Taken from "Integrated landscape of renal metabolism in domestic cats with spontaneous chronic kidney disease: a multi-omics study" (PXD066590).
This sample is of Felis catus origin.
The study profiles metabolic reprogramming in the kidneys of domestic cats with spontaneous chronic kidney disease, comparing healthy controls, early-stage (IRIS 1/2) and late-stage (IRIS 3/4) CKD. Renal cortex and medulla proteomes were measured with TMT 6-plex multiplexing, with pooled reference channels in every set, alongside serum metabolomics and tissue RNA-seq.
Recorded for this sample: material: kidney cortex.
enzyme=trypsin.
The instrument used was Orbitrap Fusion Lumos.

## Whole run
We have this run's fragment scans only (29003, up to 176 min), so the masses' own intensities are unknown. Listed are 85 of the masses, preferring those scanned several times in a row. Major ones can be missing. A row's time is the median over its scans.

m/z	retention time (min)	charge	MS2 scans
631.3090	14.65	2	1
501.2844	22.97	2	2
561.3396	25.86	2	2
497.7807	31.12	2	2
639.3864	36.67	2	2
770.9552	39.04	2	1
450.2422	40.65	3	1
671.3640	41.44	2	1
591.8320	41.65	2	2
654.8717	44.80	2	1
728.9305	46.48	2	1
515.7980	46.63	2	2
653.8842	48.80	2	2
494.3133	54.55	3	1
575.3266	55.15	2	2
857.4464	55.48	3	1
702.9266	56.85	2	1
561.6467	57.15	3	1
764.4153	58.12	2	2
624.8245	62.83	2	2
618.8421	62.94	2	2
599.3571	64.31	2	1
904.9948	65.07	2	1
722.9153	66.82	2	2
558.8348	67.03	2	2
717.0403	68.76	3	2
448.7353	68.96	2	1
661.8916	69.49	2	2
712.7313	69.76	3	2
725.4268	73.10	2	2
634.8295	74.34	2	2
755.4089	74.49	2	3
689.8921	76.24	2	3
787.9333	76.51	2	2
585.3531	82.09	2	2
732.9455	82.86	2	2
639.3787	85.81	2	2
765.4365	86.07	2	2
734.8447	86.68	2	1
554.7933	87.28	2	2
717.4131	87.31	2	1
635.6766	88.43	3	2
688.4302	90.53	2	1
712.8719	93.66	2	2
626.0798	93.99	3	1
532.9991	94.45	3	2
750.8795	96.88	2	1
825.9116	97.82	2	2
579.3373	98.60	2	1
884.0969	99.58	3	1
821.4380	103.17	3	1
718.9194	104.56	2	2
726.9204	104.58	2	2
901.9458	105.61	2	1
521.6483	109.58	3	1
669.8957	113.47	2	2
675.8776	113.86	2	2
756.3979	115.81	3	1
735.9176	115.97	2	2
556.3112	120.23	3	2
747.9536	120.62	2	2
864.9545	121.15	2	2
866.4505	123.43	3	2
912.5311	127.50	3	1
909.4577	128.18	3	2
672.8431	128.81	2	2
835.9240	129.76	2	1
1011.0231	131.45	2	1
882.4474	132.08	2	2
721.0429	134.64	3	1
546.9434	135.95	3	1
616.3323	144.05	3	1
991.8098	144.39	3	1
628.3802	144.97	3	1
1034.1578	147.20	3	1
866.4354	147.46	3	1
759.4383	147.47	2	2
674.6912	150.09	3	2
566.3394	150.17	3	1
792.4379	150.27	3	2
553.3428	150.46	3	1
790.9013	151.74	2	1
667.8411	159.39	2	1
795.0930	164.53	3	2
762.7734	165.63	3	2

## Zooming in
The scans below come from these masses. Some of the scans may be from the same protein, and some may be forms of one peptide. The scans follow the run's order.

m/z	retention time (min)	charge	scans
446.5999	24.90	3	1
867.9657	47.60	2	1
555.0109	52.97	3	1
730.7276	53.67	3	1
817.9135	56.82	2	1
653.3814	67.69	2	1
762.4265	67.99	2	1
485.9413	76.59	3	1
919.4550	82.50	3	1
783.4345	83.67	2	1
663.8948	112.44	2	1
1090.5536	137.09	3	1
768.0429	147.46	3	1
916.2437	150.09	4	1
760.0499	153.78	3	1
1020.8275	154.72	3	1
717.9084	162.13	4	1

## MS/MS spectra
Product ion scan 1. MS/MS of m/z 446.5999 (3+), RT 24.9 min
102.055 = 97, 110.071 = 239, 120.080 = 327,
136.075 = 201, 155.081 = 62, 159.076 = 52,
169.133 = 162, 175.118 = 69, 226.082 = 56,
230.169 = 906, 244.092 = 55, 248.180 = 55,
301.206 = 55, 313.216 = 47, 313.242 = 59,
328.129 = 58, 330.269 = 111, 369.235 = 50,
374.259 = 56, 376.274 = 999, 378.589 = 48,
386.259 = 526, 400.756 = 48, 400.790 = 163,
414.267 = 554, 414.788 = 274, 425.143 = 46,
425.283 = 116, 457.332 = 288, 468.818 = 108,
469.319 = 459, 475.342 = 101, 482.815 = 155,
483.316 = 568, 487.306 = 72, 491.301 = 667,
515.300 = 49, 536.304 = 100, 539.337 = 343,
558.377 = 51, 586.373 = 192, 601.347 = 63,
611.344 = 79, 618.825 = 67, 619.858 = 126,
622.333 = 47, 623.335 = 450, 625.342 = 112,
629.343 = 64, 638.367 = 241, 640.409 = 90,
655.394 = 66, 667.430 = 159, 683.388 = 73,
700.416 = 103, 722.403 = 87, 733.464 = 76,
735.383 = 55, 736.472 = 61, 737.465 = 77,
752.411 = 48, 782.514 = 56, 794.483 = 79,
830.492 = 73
Peak labels:
ion	m/z
y1 +K[TMT6plex]	376.274
y2 +D	491.301
y3 +F	638.367
y4 +N	752.411
y6(2+) +K[TMT6plex]E	619.858
b2 +VK[TMT6plex]	457.332
b3 +E	586.373
b4 +N	700.416
y4-17	735.383
y6-17(2+)	611.344
b4-17	683.388
a3	558.377
int. K[TMT6plex]EN	601.347
Imm-E	102.055
Imm-F	120.080
intact tag	230.169
Candidates:
1) VK[TMT6plex]ENFDK[TMT6plex], confident

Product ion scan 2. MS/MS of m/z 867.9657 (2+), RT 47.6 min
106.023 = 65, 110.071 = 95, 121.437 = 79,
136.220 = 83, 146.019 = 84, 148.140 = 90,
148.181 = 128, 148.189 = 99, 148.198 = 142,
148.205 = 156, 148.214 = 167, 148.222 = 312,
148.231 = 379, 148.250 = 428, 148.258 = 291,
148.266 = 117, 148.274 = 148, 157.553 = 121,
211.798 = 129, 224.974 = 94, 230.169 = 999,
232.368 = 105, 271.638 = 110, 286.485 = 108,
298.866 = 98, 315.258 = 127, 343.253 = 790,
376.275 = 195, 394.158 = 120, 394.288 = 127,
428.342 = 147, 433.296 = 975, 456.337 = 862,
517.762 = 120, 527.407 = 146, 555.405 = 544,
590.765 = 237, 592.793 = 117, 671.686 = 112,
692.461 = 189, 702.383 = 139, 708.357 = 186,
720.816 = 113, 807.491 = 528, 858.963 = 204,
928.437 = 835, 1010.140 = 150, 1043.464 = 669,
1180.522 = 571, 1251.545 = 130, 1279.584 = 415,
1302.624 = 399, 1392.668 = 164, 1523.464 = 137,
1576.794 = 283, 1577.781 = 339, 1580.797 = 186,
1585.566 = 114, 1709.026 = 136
Peak labels:
ion	m/z
y1 +K[TMT6plex]	376.275
y2 +G	433.296
y4 +C[Carbamidomethyl]D	708.357
y6 +GY	928.437
y7 +N[Deamidated]	1043.464
y8 +H	1180.522
y8(2+)	590.765
y9 +V	1279.584
y10 +I	1392.668
b1 +[TMT6plex]-L	343.253
b2 +I	456.337
b3 +V	555.405
b4 +H	692.461
b5 +N[Deamidated]	807.491
b9	1302.624
a1	315.258
a2	428.342
a3	527.407
parent-18(2+)	858.963
Imm-H	110.071
intact tag	230.169
Candidates:
1) [TMT6plex]-LIVHN[Deamidated]GYC[Carbamidomethyl]DGK[TMT6plex], confident

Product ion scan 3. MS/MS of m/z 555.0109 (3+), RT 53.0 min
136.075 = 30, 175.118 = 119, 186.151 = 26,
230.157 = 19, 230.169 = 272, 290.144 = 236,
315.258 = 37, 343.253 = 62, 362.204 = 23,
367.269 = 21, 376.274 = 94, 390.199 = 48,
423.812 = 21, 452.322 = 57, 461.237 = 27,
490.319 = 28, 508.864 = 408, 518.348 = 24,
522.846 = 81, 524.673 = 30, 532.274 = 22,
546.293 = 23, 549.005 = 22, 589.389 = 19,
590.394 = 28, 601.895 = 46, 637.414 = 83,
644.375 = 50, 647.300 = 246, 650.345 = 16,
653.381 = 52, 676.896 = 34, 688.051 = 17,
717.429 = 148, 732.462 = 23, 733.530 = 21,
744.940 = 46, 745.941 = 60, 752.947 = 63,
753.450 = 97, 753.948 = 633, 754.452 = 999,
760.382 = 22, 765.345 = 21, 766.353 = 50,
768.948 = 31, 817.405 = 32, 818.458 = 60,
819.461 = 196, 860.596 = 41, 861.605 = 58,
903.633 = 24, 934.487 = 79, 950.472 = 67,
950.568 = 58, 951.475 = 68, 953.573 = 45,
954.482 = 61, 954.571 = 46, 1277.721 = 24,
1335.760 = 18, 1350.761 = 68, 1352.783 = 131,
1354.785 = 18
Peak labels:
ion	m/z
y1 +K[TMT6plex]	376.274
y2 +K[TMT6plex]	733.530
y2(2+)	367.269
y3(2+) +L	423.812
y4 +G	903.633
y4(2+)	452.322
y5(2+) +L	508.864
y7(2+) +AD	601.895
y8(2+) +A	637.414
b1 +[TMT6plex]-C[Carbamidomethyl]	390.199
b2 +A	461.237
b3 +A	532.274
b4 +D	647.300
b5 +L	760.382
b6 +G	817.405
b8(2+) +LK[TMT6plex]	644.375
a1	362.204
parent-18(3+)	549.005
intact tag	230.169
Candidates:
1) [TMT6plex]-C[Carbamidomethyl]AADLGLK[TMT6plex]K[TMT6plex], confident

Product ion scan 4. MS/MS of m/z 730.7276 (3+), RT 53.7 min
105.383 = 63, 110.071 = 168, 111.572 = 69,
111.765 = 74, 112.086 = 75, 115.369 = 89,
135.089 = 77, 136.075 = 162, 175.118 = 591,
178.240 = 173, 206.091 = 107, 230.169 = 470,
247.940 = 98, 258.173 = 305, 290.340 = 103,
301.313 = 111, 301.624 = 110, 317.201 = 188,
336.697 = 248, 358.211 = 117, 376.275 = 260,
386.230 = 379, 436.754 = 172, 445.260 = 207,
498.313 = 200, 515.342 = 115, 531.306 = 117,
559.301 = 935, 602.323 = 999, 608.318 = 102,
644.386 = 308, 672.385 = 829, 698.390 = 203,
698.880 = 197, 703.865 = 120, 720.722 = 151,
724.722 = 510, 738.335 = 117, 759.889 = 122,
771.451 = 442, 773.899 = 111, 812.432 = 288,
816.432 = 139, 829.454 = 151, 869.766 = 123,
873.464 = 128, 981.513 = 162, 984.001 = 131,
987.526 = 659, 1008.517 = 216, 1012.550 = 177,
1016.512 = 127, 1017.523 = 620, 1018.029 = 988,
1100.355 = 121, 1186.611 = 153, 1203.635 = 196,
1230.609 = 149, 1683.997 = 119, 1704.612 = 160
Peak labels:
ion	m/z
y1 +R	175.118
y4 +AIR	515.342
y4(2+)	258.173
y5 +E	644.386
y6(2+) +A	358.211
y7 +N	829.454
y11	1203.635
y11(2+)	602.323
y14(2+) +VTD	759.889
y15(2+) +I	816.432
y16(2+) +N	873.464
b1 +[TMT6plex]-S	317.201
b2 +Q	445.260
b3 +N	559.301
b4 +I	672.385
b5 +V	771.451
b7 +TD	987.526
b17(2+)	1008.517
y4-17	498.313
y6-17	698.390
y7-17	812.432
y9-17	1012.550
y11-17	1186.611
b10-18	1230.609
a3	531.306
parent-18(3+)	724.722
Imm-R-17	112.086
intact tag	230.169
Candidates:
1) [TMT6plex]-SQNIVTDSSSLNAEAIRR, confident

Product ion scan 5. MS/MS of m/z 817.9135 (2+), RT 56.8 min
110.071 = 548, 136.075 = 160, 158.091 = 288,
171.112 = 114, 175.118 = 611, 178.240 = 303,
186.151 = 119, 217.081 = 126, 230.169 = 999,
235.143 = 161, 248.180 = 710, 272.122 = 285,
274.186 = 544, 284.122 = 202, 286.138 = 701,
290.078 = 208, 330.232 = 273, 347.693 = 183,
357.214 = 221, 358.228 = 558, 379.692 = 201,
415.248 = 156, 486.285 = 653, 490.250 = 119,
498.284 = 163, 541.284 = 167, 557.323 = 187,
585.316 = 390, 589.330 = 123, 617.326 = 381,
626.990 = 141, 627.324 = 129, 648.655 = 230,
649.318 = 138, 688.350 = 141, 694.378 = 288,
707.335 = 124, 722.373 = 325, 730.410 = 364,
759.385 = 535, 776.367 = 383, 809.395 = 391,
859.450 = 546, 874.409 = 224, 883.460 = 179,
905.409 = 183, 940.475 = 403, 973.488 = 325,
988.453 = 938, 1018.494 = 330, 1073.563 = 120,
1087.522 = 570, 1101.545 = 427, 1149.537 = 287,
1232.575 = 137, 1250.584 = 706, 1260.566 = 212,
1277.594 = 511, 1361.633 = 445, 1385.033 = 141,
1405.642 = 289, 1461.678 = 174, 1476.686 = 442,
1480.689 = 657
Peak labels:
ion	m/z
y1 +R	175.118
y2 +V	274.186
y6	776.367
y7 +E	905.409
y8 +L	1018.494
y9 +M	1149.537
y10 +Q	1277.594
b1 +[TMT6plex]-Q	358.228
b2 +Q	486.285
b3 +M	617.326
b4 +L	730.410
b5 +E	859.450
b6 +N	973.488
b7 +Q	1101.545
b9 +ME	1361.633
y1-17	158.091
y10-17	1260.566
a1	330.232
a3	589.330
parent-17(2+)	809.395
intact tag	230.169
Candidates:
1) [TMT6plex]-QQMLENQMEVR, confident

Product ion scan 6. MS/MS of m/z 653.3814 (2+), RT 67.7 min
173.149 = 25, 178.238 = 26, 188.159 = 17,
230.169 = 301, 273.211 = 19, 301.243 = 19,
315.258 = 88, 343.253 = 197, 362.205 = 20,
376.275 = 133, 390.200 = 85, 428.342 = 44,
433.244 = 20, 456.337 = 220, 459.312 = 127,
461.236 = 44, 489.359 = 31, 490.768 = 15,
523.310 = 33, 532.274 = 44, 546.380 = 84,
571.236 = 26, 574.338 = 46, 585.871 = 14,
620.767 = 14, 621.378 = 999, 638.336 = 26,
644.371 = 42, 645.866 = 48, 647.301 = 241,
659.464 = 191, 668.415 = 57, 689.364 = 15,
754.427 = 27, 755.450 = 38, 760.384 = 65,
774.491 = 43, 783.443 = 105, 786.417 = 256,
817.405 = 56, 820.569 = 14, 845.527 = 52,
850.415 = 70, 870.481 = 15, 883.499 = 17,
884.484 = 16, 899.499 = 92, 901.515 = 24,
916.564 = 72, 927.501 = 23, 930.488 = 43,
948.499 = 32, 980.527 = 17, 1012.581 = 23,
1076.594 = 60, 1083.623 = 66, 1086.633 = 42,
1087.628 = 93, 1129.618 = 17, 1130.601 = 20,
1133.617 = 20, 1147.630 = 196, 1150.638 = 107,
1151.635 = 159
Against scan 3, the neutral mass is about 357.26 Da lighter. Recurring here: scan 3's b1, b2, b3, b4, b5, b6 and y1. Moved by the same mass: that scan's y4 to 546.380 (y3 here).
Peak labels:
ion	m/z
y1 +K[TMT6plex]	376.275
y2 +L	489.359
y3 +G	546.380
y4 +L	659.464
y5 +D	774.491
y6 +A	845.527
y7 +A	916.564
b1 +[TMT6plex]-C[Carbamidomethyl]	390.200
b2 +A	461.236
b3 +A	532.274
b4 +D	647.301
b5 +L	760.384
b6 +G	817.405
b7 +L	930.488
a1	362.205
a2	433.244
parent-18(2+)	644.371
intact tag	230.169
Candidates:
1) [TMT6plex]-C[Carbamidomethyl]AADLGLK[TMT6plex], confident

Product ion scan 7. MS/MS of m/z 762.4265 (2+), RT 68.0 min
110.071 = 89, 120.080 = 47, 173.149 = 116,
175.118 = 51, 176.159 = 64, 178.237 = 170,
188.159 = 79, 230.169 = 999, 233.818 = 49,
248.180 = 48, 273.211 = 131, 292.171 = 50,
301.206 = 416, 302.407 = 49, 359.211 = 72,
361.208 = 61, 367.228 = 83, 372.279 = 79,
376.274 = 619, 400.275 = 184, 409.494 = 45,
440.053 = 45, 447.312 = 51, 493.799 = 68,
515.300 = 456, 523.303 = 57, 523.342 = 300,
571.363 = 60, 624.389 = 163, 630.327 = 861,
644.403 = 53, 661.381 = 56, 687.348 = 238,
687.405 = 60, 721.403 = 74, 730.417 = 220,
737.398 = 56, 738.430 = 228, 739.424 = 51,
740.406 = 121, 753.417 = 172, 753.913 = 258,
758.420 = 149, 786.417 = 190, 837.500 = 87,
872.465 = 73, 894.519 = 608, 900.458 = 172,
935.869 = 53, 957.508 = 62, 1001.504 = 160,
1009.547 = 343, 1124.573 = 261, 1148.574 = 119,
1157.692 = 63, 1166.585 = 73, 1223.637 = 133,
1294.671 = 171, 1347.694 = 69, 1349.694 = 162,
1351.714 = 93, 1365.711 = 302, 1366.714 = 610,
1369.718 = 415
Peak labels:
ion	m/z
y1 +K[TMT6plex]	376.274
y2 +F	523.342
y3 +T	624.389
y4 +N	738.430
y5 +V	837.500
y6 +G	894.519
y7 +D	1009.547
y8 +D	1124.573
y9 +V	1223.637
b1 +[TMT6plex]-A	301.206
b2 +V	400.275
b3 +D	515.300
b4 +D	630.327
b5 +G	687.348
b6 +V	786.417
b7 +N	900.458
b8 +T	1001.504
b9 +F	1148.574
y4-17	721.403
a1	273.211
a2	372.279
a6	758.420
a7	872.465
parent-18(2+)	753.417
parent-17(2+)	753.913
Imm-F	120.080
intact tag	230.169
Candidates:
1) [TMT6plex]-AVDDGVNTFK[TMT6plex], confident

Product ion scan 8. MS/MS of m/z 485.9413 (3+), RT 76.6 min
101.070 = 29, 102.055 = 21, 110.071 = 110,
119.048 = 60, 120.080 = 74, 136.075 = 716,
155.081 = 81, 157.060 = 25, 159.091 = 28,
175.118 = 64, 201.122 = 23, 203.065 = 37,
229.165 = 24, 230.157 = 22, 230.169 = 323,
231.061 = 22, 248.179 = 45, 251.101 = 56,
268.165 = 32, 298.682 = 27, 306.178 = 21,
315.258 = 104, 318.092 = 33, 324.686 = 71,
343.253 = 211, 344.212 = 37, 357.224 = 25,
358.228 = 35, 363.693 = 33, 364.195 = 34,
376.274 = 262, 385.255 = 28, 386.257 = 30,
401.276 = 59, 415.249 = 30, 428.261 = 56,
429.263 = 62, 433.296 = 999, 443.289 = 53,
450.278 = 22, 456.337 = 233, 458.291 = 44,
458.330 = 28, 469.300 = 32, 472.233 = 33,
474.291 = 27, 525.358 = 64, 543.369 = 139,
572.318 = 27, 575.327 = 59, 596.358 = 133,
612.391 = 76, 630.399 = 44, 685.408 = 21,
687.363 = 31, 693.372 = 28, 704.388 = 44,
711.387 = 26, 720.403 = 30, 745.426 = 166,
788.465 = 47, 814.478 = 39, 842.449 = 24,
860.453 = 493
Peak labels:
ion	m/z
y1 +K[TMT6plex]	376.274
y2 +G	433.296
y3 +Y	596.358
y3(2+)	298.682
y4 +D	711.387
b1 +[TMT6plex]-I	343.253
b2 +L	456.337
b3 +S	543.369
b4 +S	630.399
b5 +D	745.426
b6 +D	860.453
y4-18	693.372
b3-18	525.358
b4-18	612.391
b6-18	842.449
a1	315.258
int. LS	201.122
int. SD	203.065
int. DD	231.061
int. SDD	318.092
Imm-Y	136.075
intact tag	230.169
Candidates:
1) [TMT6plex]-ILSSDDYGK[TMT6plex], confident

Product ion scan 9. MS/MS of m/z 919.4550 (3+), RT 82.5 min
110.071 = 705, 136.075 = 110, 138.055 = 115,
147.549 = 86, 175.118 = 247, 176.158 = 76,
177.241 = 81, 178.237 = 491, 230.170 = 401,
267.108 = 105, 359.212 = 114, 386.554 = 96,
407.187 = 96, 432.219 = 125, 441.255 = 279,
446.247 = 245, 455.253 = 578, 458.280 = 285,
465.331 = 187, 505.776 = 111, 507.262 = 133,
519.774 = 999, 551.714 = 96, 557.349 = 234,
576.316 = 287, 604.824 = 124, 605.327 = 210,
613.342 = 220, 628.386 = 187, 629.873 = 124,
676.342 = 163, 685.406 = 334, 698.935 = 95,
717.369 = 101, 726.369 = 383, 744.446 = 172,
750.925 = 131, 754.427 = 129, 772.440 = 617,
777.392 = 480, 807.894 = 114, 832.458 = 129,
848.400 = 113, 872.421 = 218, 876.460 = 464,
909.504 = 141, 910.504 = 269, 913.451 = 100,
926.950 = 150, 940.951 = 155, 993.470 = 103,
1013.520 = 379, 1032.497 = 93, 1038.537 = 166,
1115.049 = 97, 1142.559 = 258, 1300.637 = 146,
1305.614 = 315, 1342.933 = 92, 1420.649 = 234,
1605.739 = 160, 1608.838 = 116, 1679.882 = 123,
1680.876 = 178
Peak labels:
ion	m/z
y1 +R	175.118
y3 +QE	432.219
y5 +ML	676.342
y6 +T	777.392
y7 +V	876.460
y8 +H	1013.520
y8(2+)	507.262
y9 +E	1142.559
y10 +Y	1305.614
y11 +D	1420.649
y13 +GQ	1605.739
b1 +[TMT6plex]-E	359.212
b2 +V	458.280
b3 +V	557.349
b4 +A	628.386
b5 +G	685.406
b6 +S	772.440
b7 +H	909.504
b7(2+)	455.253
b8 +E	1038.537
b8(2+)	519.774
b9(2+) +L	576.316
b10(2+) +G	604.824
b12(2+) +QD	726.369
b13(2+) +Y	807.894
b14(2+) +E	872.421
b15(2+) +H	940.951
b6-18	754.427
b7-18(2+)	446.247
b12-18(2+)	717.369
b17-17(2+)	1032.497
a6	744.446
parent-18(3+)	913.451
int. HE	267.108
Imm-H	110.071
Imm-Y	136.075
intact tag	230.170
Candidates:
1) [TMT6plex]-EVVAGSHELGQDYEHVTMLQER, confident

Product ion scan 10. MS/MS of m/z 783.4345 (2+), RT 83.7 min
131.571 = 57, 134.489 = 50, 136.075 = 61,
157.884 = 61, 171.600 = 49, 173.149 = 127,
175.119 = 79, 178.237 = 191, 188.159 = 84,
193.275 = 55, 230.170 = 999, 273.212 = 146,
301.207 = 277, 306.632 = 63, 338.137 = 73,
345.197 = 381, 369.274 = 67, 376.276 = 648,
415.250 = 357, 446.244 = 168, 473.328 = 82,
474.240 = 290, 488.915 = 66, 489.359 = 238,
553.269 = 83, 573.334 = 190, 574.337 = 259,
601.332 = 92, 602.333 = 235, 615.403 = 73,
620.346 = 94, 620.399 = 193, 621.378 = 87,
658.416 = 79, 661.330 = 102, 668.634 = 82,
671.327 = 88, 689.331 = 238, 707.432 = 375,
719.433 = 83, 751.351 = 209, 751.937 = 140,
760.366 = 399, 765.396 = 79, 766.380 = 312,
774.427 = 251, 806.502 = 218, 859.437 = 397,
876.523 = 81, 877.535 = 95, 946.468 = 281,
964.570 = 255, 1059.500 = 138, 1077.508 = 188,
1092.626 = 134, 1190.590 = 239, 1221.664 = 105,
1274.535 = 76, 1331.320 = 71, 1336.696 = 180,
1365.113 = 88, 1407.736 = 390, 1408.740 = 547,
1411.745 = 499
Peak labels:
ion	m/z
y1 +K[TMT6plex]	376.276
y2 +L	489.359
y3 +M	620.399
y4 +S	707.432
y5 +V	806.502
y6 +A	877.535
y7 +S	964.570
y8 +Q	1092.626
y9 +E	1221.664
b1 +[TMT6plex]-D	345.197
b2 +E	474.240
b4 +QS	689.331
b5 +A	760.366
b6 +V	859.437
b7 +S	946.468
b8 +M	1077.508
b9 +L	1190.590
y9-18(2+)	602.333
b8-18	1059.500
a2	446.244
a4	661.330
parent-18(2+)	774.427
intact tag	230.170
Candidates:
1) [TMT6plex]-DEQSAVSMLK[TMT6plex], confident

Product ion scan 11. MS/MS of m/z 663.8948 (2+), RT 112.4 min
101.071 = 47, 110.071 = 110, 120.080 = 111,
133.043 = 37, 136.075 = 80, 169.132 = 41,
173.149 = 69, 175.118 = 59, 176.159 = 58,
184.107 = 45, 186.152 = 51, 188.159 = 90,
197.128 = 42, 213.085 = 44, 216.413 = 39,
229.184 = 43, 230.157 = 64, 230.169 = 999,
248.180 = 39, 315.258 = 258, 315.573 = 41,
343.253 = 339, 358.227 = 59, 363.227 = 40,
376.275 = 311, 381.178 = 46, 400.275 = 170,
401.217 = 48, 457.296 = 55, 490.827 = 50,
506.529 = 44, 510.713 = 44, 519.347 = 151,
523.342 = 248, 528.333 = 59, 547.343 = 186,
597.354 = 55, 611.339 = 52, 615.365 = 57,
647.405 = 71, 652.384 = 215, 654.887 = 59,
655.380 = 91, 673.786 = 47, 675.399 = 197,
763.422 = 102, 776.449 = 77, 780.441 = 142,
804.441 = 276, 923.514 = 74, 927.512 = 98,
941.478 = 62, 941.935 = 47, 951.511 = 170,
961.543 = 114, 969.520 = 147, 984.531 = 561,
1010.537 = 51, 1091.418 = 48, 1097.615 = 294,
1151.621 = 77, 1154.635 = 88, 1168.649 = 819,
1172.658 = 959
Peak labels:
ion	m/z
y1 +K[TMT6plex]	376.275
y2 +F	523.342
y3 +E	652.384
y4 +Q	780.441
y5 +F	927.512
y6 +G	984.531
b1 +[TMT6plex]-L	343.253
b2 +G	400.275
b3 +F	547.343
b4 +Q	675.399
b5 +E	804.441
b6 +F	951.511
y4-17	763.422
a1	315.258
a3	519.347
a4	647.405
a5	776.449
a6	923.514
parent-18(2+)	654.887
parent-17(2+)	655.380
Imm-Q	101.071
Imm-F	120.080
intact tag	230.169
Candidates:
1) [TMT6plex]-LGFQEFK[TMT6plex], confident

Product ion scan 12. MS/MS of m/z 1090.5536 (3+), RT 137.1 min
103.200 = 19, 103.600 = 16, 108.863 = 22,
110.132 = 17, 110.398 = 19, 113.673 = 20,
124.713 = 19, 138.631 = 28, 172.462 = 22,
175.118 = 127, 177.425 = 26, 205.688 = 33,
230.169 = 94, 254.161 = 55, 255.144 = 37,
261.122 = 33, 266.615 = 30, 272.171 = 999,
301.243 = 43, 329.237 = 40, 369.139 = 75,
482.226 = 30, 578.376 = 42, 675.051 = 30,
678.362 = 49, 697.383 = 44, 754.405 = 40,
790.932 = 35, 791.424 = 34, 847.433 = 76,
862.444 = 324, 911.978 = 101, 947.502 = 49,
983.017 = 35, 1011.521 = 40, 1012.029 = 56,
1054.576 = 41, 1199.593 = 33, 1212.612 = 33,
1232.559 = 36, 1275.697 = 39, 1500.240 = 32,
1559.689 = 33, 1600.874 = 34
Peak labels:
ion	m/z
y1 +R	175.118
y2 +P	272.171
y7	847.433
b1 +[TMT6plex]-V	329.237
b4 +YAD	678.362
b10(2+)	697.383
b11(2+) +N	754.405
b13(2+) +TD	862.444
b14(2+) +V	911.978
b15(2+) +A	947.502
b16(2+) +A	983.017
b17(2+) +G	1011.521
y2-18	254.161
y2-17	255.144
b9-17	1275.697
a1	301.243
int. PY	261.122
intact tag	230.169
b17(2+) M+1	1012.029
Candidates:
1) [TMT6plex]-VYADRFTPLTNTDVAAGLC[Carbamidomethyl]QPYLSDPR, fairly confident

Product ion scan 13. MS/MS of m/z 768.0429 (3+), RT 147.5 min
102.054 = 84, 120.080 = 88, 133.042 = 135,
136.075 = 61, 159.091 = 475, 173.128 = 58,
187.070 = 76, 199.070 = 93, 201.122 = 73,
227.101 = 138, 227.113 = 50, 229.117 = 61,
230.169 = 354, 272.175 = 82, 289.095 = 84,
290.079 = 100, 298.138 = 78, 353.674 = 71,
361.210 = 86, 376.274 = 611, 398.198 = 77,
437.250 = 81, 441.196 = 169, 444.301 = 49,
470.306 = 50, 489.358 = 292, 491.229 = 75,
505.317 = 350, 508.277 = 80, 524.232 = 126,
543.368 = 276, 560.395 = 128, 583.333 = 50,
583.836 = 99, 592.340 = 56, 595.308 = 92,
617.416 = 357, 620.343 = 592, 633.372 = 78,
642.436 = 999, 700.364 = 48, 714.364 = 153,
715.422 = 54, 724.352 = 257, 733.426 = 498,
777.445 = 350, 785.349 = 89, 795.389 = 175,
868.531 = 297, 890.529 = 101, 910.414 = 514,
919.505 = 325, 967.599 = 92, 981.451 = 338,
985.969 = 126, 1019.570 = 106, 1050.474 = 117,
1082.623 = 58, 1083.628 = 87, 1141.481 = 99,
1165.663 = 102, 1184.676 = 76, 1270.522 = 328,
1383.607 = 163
Peak labels:
ion	m/z
y1 +K[TMT6plex]	376.274
y2 +E	505.317
y3 +D	620.343
y4 +I	733.426
y5 +W	919.505
b1 +[TMT6plex]-M	361.210
b2 +F	508.277
b3 +S	595.308
b4 +E	724.352
b5 +A	795.389
b6 +D	910.414
b7 +A	981.451
b8 +C[Carbamidomethyl]	1141.481
b9 +E	1270.522
b10 +L	1383.607
y4-18	715.422
int. AD	187.070
int. ID-28	201.122
int. ID	229.117
int. C[Carbamidomethyl]E	290.079
Imm-E	102.054
Imm-F	120.080
Imm-C(cam)	133.042
Imm-W	159.091
intact tag	230.169
Candidates:
1) [TMT6plex]-MFSEADAC[Carbamidomethyl]ELWIDEK[TMT6plex], confident

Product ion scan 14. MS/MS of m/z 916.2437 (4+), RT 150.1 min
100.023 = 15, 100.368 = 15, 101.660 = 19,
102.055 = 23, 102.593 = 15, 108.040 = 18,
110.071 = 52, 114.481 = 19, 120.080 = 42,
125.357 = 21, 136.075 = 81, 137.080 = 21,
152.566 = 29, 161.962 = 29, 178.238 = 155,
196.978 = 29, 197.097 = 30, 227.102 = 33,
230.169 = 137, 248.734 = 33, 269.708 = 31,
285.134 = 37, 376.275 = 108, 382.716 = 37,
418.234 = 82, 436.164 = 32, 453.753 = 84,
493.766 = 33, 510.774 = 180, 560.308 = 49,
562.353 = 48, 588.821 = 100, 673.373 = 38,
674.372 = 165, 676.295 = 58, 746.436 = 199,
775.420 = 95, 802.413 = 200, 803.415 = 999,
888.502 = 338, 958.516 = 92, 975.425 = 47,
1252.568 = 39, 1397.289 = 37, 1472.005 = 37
Peak labels:
ion	m/z
y1 +K[TMT6plex]	376.275
y2 +W	562.353
y4 +PS	746.436
y6 +PD	958.516
b5(2+)	382.716
b6(2+) +A	418.234
b7(2+) +A	453.753
b8(2+) +N	510.774
b9(2+) +V	560.308
b10(2+) +G	588.821
Imm-E	102.055
Imm-H	110.071
Imm-F	120.080
Imm-Y	136.075
intact tag	230.169
Imm-Y M+1	137.080
Candidates:
1) [TMT6plex]-VHSPNAANVGLALVSGYNLFHEAIPDPSWK[TMT6plex], fairly confident

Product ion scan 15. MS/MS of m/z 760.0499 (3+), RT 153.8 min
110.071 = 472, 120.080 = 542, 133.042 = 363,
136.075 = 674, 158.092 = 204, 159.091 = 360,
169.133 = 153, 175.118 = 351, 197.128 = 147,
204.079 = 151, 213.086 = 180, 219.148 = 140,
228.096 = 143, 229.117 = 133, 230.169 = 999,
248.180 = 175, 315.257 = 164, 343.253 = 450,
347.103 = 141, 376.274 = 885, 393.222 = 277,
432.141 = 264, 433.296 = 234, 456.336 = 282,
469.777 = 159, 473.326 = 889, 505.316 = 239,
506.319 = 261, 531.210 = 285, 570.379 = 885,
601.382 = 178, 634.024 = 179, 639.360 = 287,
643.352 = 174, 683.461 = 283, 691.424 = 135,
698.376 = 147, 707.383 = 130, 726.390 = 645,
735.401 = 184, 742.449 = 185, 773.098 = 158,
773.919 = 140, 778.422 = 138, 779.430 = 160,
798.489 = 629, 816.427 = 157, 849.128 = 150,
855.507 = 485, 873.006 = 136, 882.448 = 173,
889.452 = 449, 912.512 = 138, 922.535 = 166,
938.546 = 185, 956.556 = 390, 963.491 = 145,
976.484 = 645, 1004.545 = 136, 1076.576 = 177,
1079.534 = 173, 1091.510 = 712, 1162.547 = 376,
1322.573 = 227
Peak labels:
ion	m/z
y1 +R	175.118
y3 +FA	393.222
y5 +FV	639.360
y6 +S	726.390
y7 +Y	889.452
y8 +S	976.484
y9 +D	1091.510
y10 +A	1162.547
y11 +C[Carbamidomethyl]	1322.573
b1 +[TMT6plex]-L	343.253
b2 +L	456.336
b3 +N	570.379
b4 +L	683.461
b5 +D	798.489
b6 +G	855.507
b7 +T	956.556
y1-17	158.092
b7-18	938.546
a1	315.257
int. LD	229.117
int. C[Carbamidomethyl]AD	347.103
Imm-F	120.080
Imm-C(cam)	133.042
Imm-Y	136.075
intact tag	230.169
Candidates:
1) [TMT6plex]-LLNLDGTC[Carbamidomethyl]ADSYSFVFAR, confident

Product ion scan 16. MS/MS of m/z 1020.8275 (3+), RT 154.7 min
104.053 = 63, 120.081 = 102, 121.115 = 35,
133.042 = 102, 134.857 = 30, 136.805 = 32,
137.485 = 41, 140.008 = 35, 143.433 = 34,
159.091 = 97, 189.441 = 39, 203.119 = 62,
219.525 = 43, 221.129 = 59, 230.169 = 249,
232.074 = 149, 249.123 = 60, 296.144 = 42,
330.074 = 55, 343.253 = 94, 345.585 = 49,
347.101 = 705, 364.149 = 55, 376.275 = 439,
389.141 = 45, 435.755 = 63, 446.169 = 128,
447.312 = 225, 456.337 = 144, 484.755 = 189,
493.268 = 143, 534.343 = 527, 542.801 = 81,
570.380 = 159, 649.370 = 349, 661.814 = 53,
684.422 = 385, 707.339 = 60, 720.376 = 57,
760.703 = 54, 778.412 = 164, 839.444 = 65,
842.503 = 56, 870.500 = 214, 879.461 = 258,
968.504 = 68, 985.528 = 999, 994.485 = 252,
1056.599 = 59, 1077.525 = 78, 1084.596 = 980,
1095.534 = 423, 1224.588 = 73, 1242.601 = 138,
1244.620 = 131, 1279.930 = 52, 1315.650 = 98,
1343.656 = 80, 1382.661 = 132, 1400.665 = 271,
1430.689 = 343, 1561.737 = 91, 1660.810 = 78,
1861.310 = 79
Peak labels:
ion	m/z
y1 +K[TMT6plex]	376.275
y2 +A	447.312
y3 +S	534.343
y4 +D	649.370
y5 +E	778.412
y6 +T	879.461
y7 +D	994.485
y8 +T	1095.534
y9 +F	1242.601
y10 +T	1343.656
y11 +G	1400.665
b1 +[TMT6plex]-L	343.253
b2 +L	456.337
b3 +N	570.380
b4 +N	684.422
b5 +W	870.500
b6 +D	985.528
b7 +V	1084.596
b8 +C[Carbamidomethyl]	1244.620
b10 +AD	1430.689
b11 +M	1561.737
b12 +V	1660.810
y8-18	1077.525
y9-18	1224.588
y11-18	1382.661
b6-17	968.504
a5	842.503
a7	1056.599
int. TF-28	221.129
int. C[Carbamidomethyl]A	232.074
int. TF	249.123
int. C[Carbamidomethyl]AD	347.101
int. FTD	364.149
int. DVC[Carbamidomethyl]A	446.169
Imm-M	104.053
Imm-F	120.081
Imm-C(cam)	133.042
Imm-W	159.091
intact tag	230.169
Candidates:
1) [TMT6plex]-LLNNWDVC[Carbamidomethyl]ADMVGTFTDTEDSAK[TMT6plex], confident

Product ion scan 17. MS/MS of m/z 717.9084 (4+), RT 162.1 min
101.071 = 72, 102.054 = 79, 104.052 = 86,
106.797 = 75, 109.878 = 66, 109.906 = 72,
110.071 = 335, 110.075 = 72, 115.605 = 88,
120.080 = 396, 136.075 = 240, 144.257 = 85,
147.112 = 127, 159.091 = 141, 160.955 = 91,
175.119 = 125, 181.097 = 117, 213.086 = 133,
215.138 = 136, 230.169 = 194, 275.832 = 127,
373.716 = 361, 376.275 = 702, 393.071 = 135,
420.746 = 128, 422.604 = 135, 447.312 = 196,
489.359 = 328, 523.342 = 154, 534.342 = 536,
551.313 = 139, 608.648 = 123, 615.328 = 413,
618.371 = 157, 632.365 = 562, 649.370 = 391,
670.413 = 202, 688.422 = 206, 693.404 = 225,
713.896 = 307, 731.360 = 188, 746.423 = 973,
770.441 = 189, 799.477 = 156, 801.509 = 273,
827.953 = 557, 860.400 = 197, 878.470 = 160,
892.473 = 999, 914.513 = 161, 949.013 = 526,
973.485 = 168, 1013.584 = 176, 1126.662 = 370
Peak labels:
ion	m/z
y1 +K[TMT6plex]	376.275
y2 +A	447.312
y3 +S	534.342
y4 +D	649.370
y5 +P	746.423
y5(2+)	373.716
b7	914.513
b8 +V	1013.584
b9 +I	1126.662
b10(2+) +H	632.365
b11(2+) +Y	713.896
b12(2+) +I	770.441
b13(2+) +D	827.953
b14(2+) +E	892.473
b15(2+) +L	949.013
int. PD	213.086
Imm-E	102.054
Imm-H	110.071
Imm-Y	136.075
intact tag	230.169
Candidates:
1) [TMT6plex]-DILATNGVIHYIDELLIPDSAK[TMT6plex], confident

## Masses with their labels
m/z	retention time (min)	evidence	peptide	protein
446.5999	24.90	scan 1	VK[TMT6plex]ENFDK[TMT6plex]	RBP4
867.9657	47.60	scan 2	[TMT6plex]-LIVHN[Deamidated]GYC[Carbamidomethyl]DGK[TMT6plex]	RBP4
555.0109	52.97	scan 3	[TMT6plex]-C[Carbamidomethyl]AADLGLK[TMT6plex]K[TMT6plex]	HINT1
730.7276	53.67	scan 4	[TMT6plex]-SQNIVTDSSSLNAEAIRR	SPTBN1
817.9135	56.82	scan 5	[TMT6plex]-QQMLENQMEVR	SPTBN1
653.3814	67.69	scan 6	[TMT6plex]-C[Carbamidomethyl]AADLGLK[TMT6plex]	HINT1
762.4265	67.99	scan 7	[TMT6plex]-AVDDGVNTFK[TMT6plex]	CCT8
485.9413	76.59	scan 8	[TMT6plex]-ILSSDDYGK[TMT6plex]	SPTBN1
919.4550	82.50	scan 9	[TMT6plex]-EVVAGSHELGQDYEHVTMLQER	SPTBN1
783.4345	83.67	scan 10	[TMT6plex]-DEQSAVSMLK[TMT6plex]	SPTBN1
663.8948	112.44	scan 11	[TMT6plex]-LGFQEFK[TMT6plex]	PCYOX1
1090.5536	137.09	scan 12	[TMT6plex]-VYADRFTPLTNTDVAAGLC[Carbamidomethyl]QPYLSDPR	DAO
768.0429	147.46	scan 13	[TMT6plex]-MFSEADAC[Carbamidomethyl]ELWIDEK[TMT6plex]	SPTBN1
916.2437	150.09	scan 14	[TMT6plex]-VHSPNAANVGLALVSGYNLFHEAIPDPSWK[TMT6plex]	DAO
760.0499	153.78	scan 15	[TMT6plex]-LLNLDGTC[Carbamidomethyl]ADSYSFVFAR	RBP4
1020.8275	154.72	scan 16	[TMT6plex]-LLNNWDVC[Carbamidomethyl]ADMVGTFTDTEDSAK[TMT6plex]	RBP4
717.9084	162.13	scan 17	[TMT6plex]-DILATNGVIHYIDELLIPDSAK[TMT6plex]	TGFBI

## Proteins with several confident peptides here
- Scans 1, 2, 15 and 16: 4 peptides of Retinol binding protein 4 (RBP4, M5AXY1). These scans cover residues 29-35, 81-103, 140-157 and 185-195 of its 201 residues.
- Scans 3 and 6: 2 peptides of Histidine triad nucleotide binding protein 1 (HINT1, A0ABI7YBX7). These scans cover residues 84-92 of its 126 residues.
- Scans 4, 5, 8, 9, 10 and 13: 6 peptides of Spectrin beta chain (SPTBN1, A0ABI7VRP5). These scans cover residues 647-655, 841-855, 1409-1419, 1535-1552, 1610-1619 and 1705-1726 of its 2351 residues.
- Scans 12 and 14: 2 peptides of D-amino-acid oxidase (DAO, A0ABI8ACL7). These scans cover residues 34-60 and 79-108 of its 447 residues.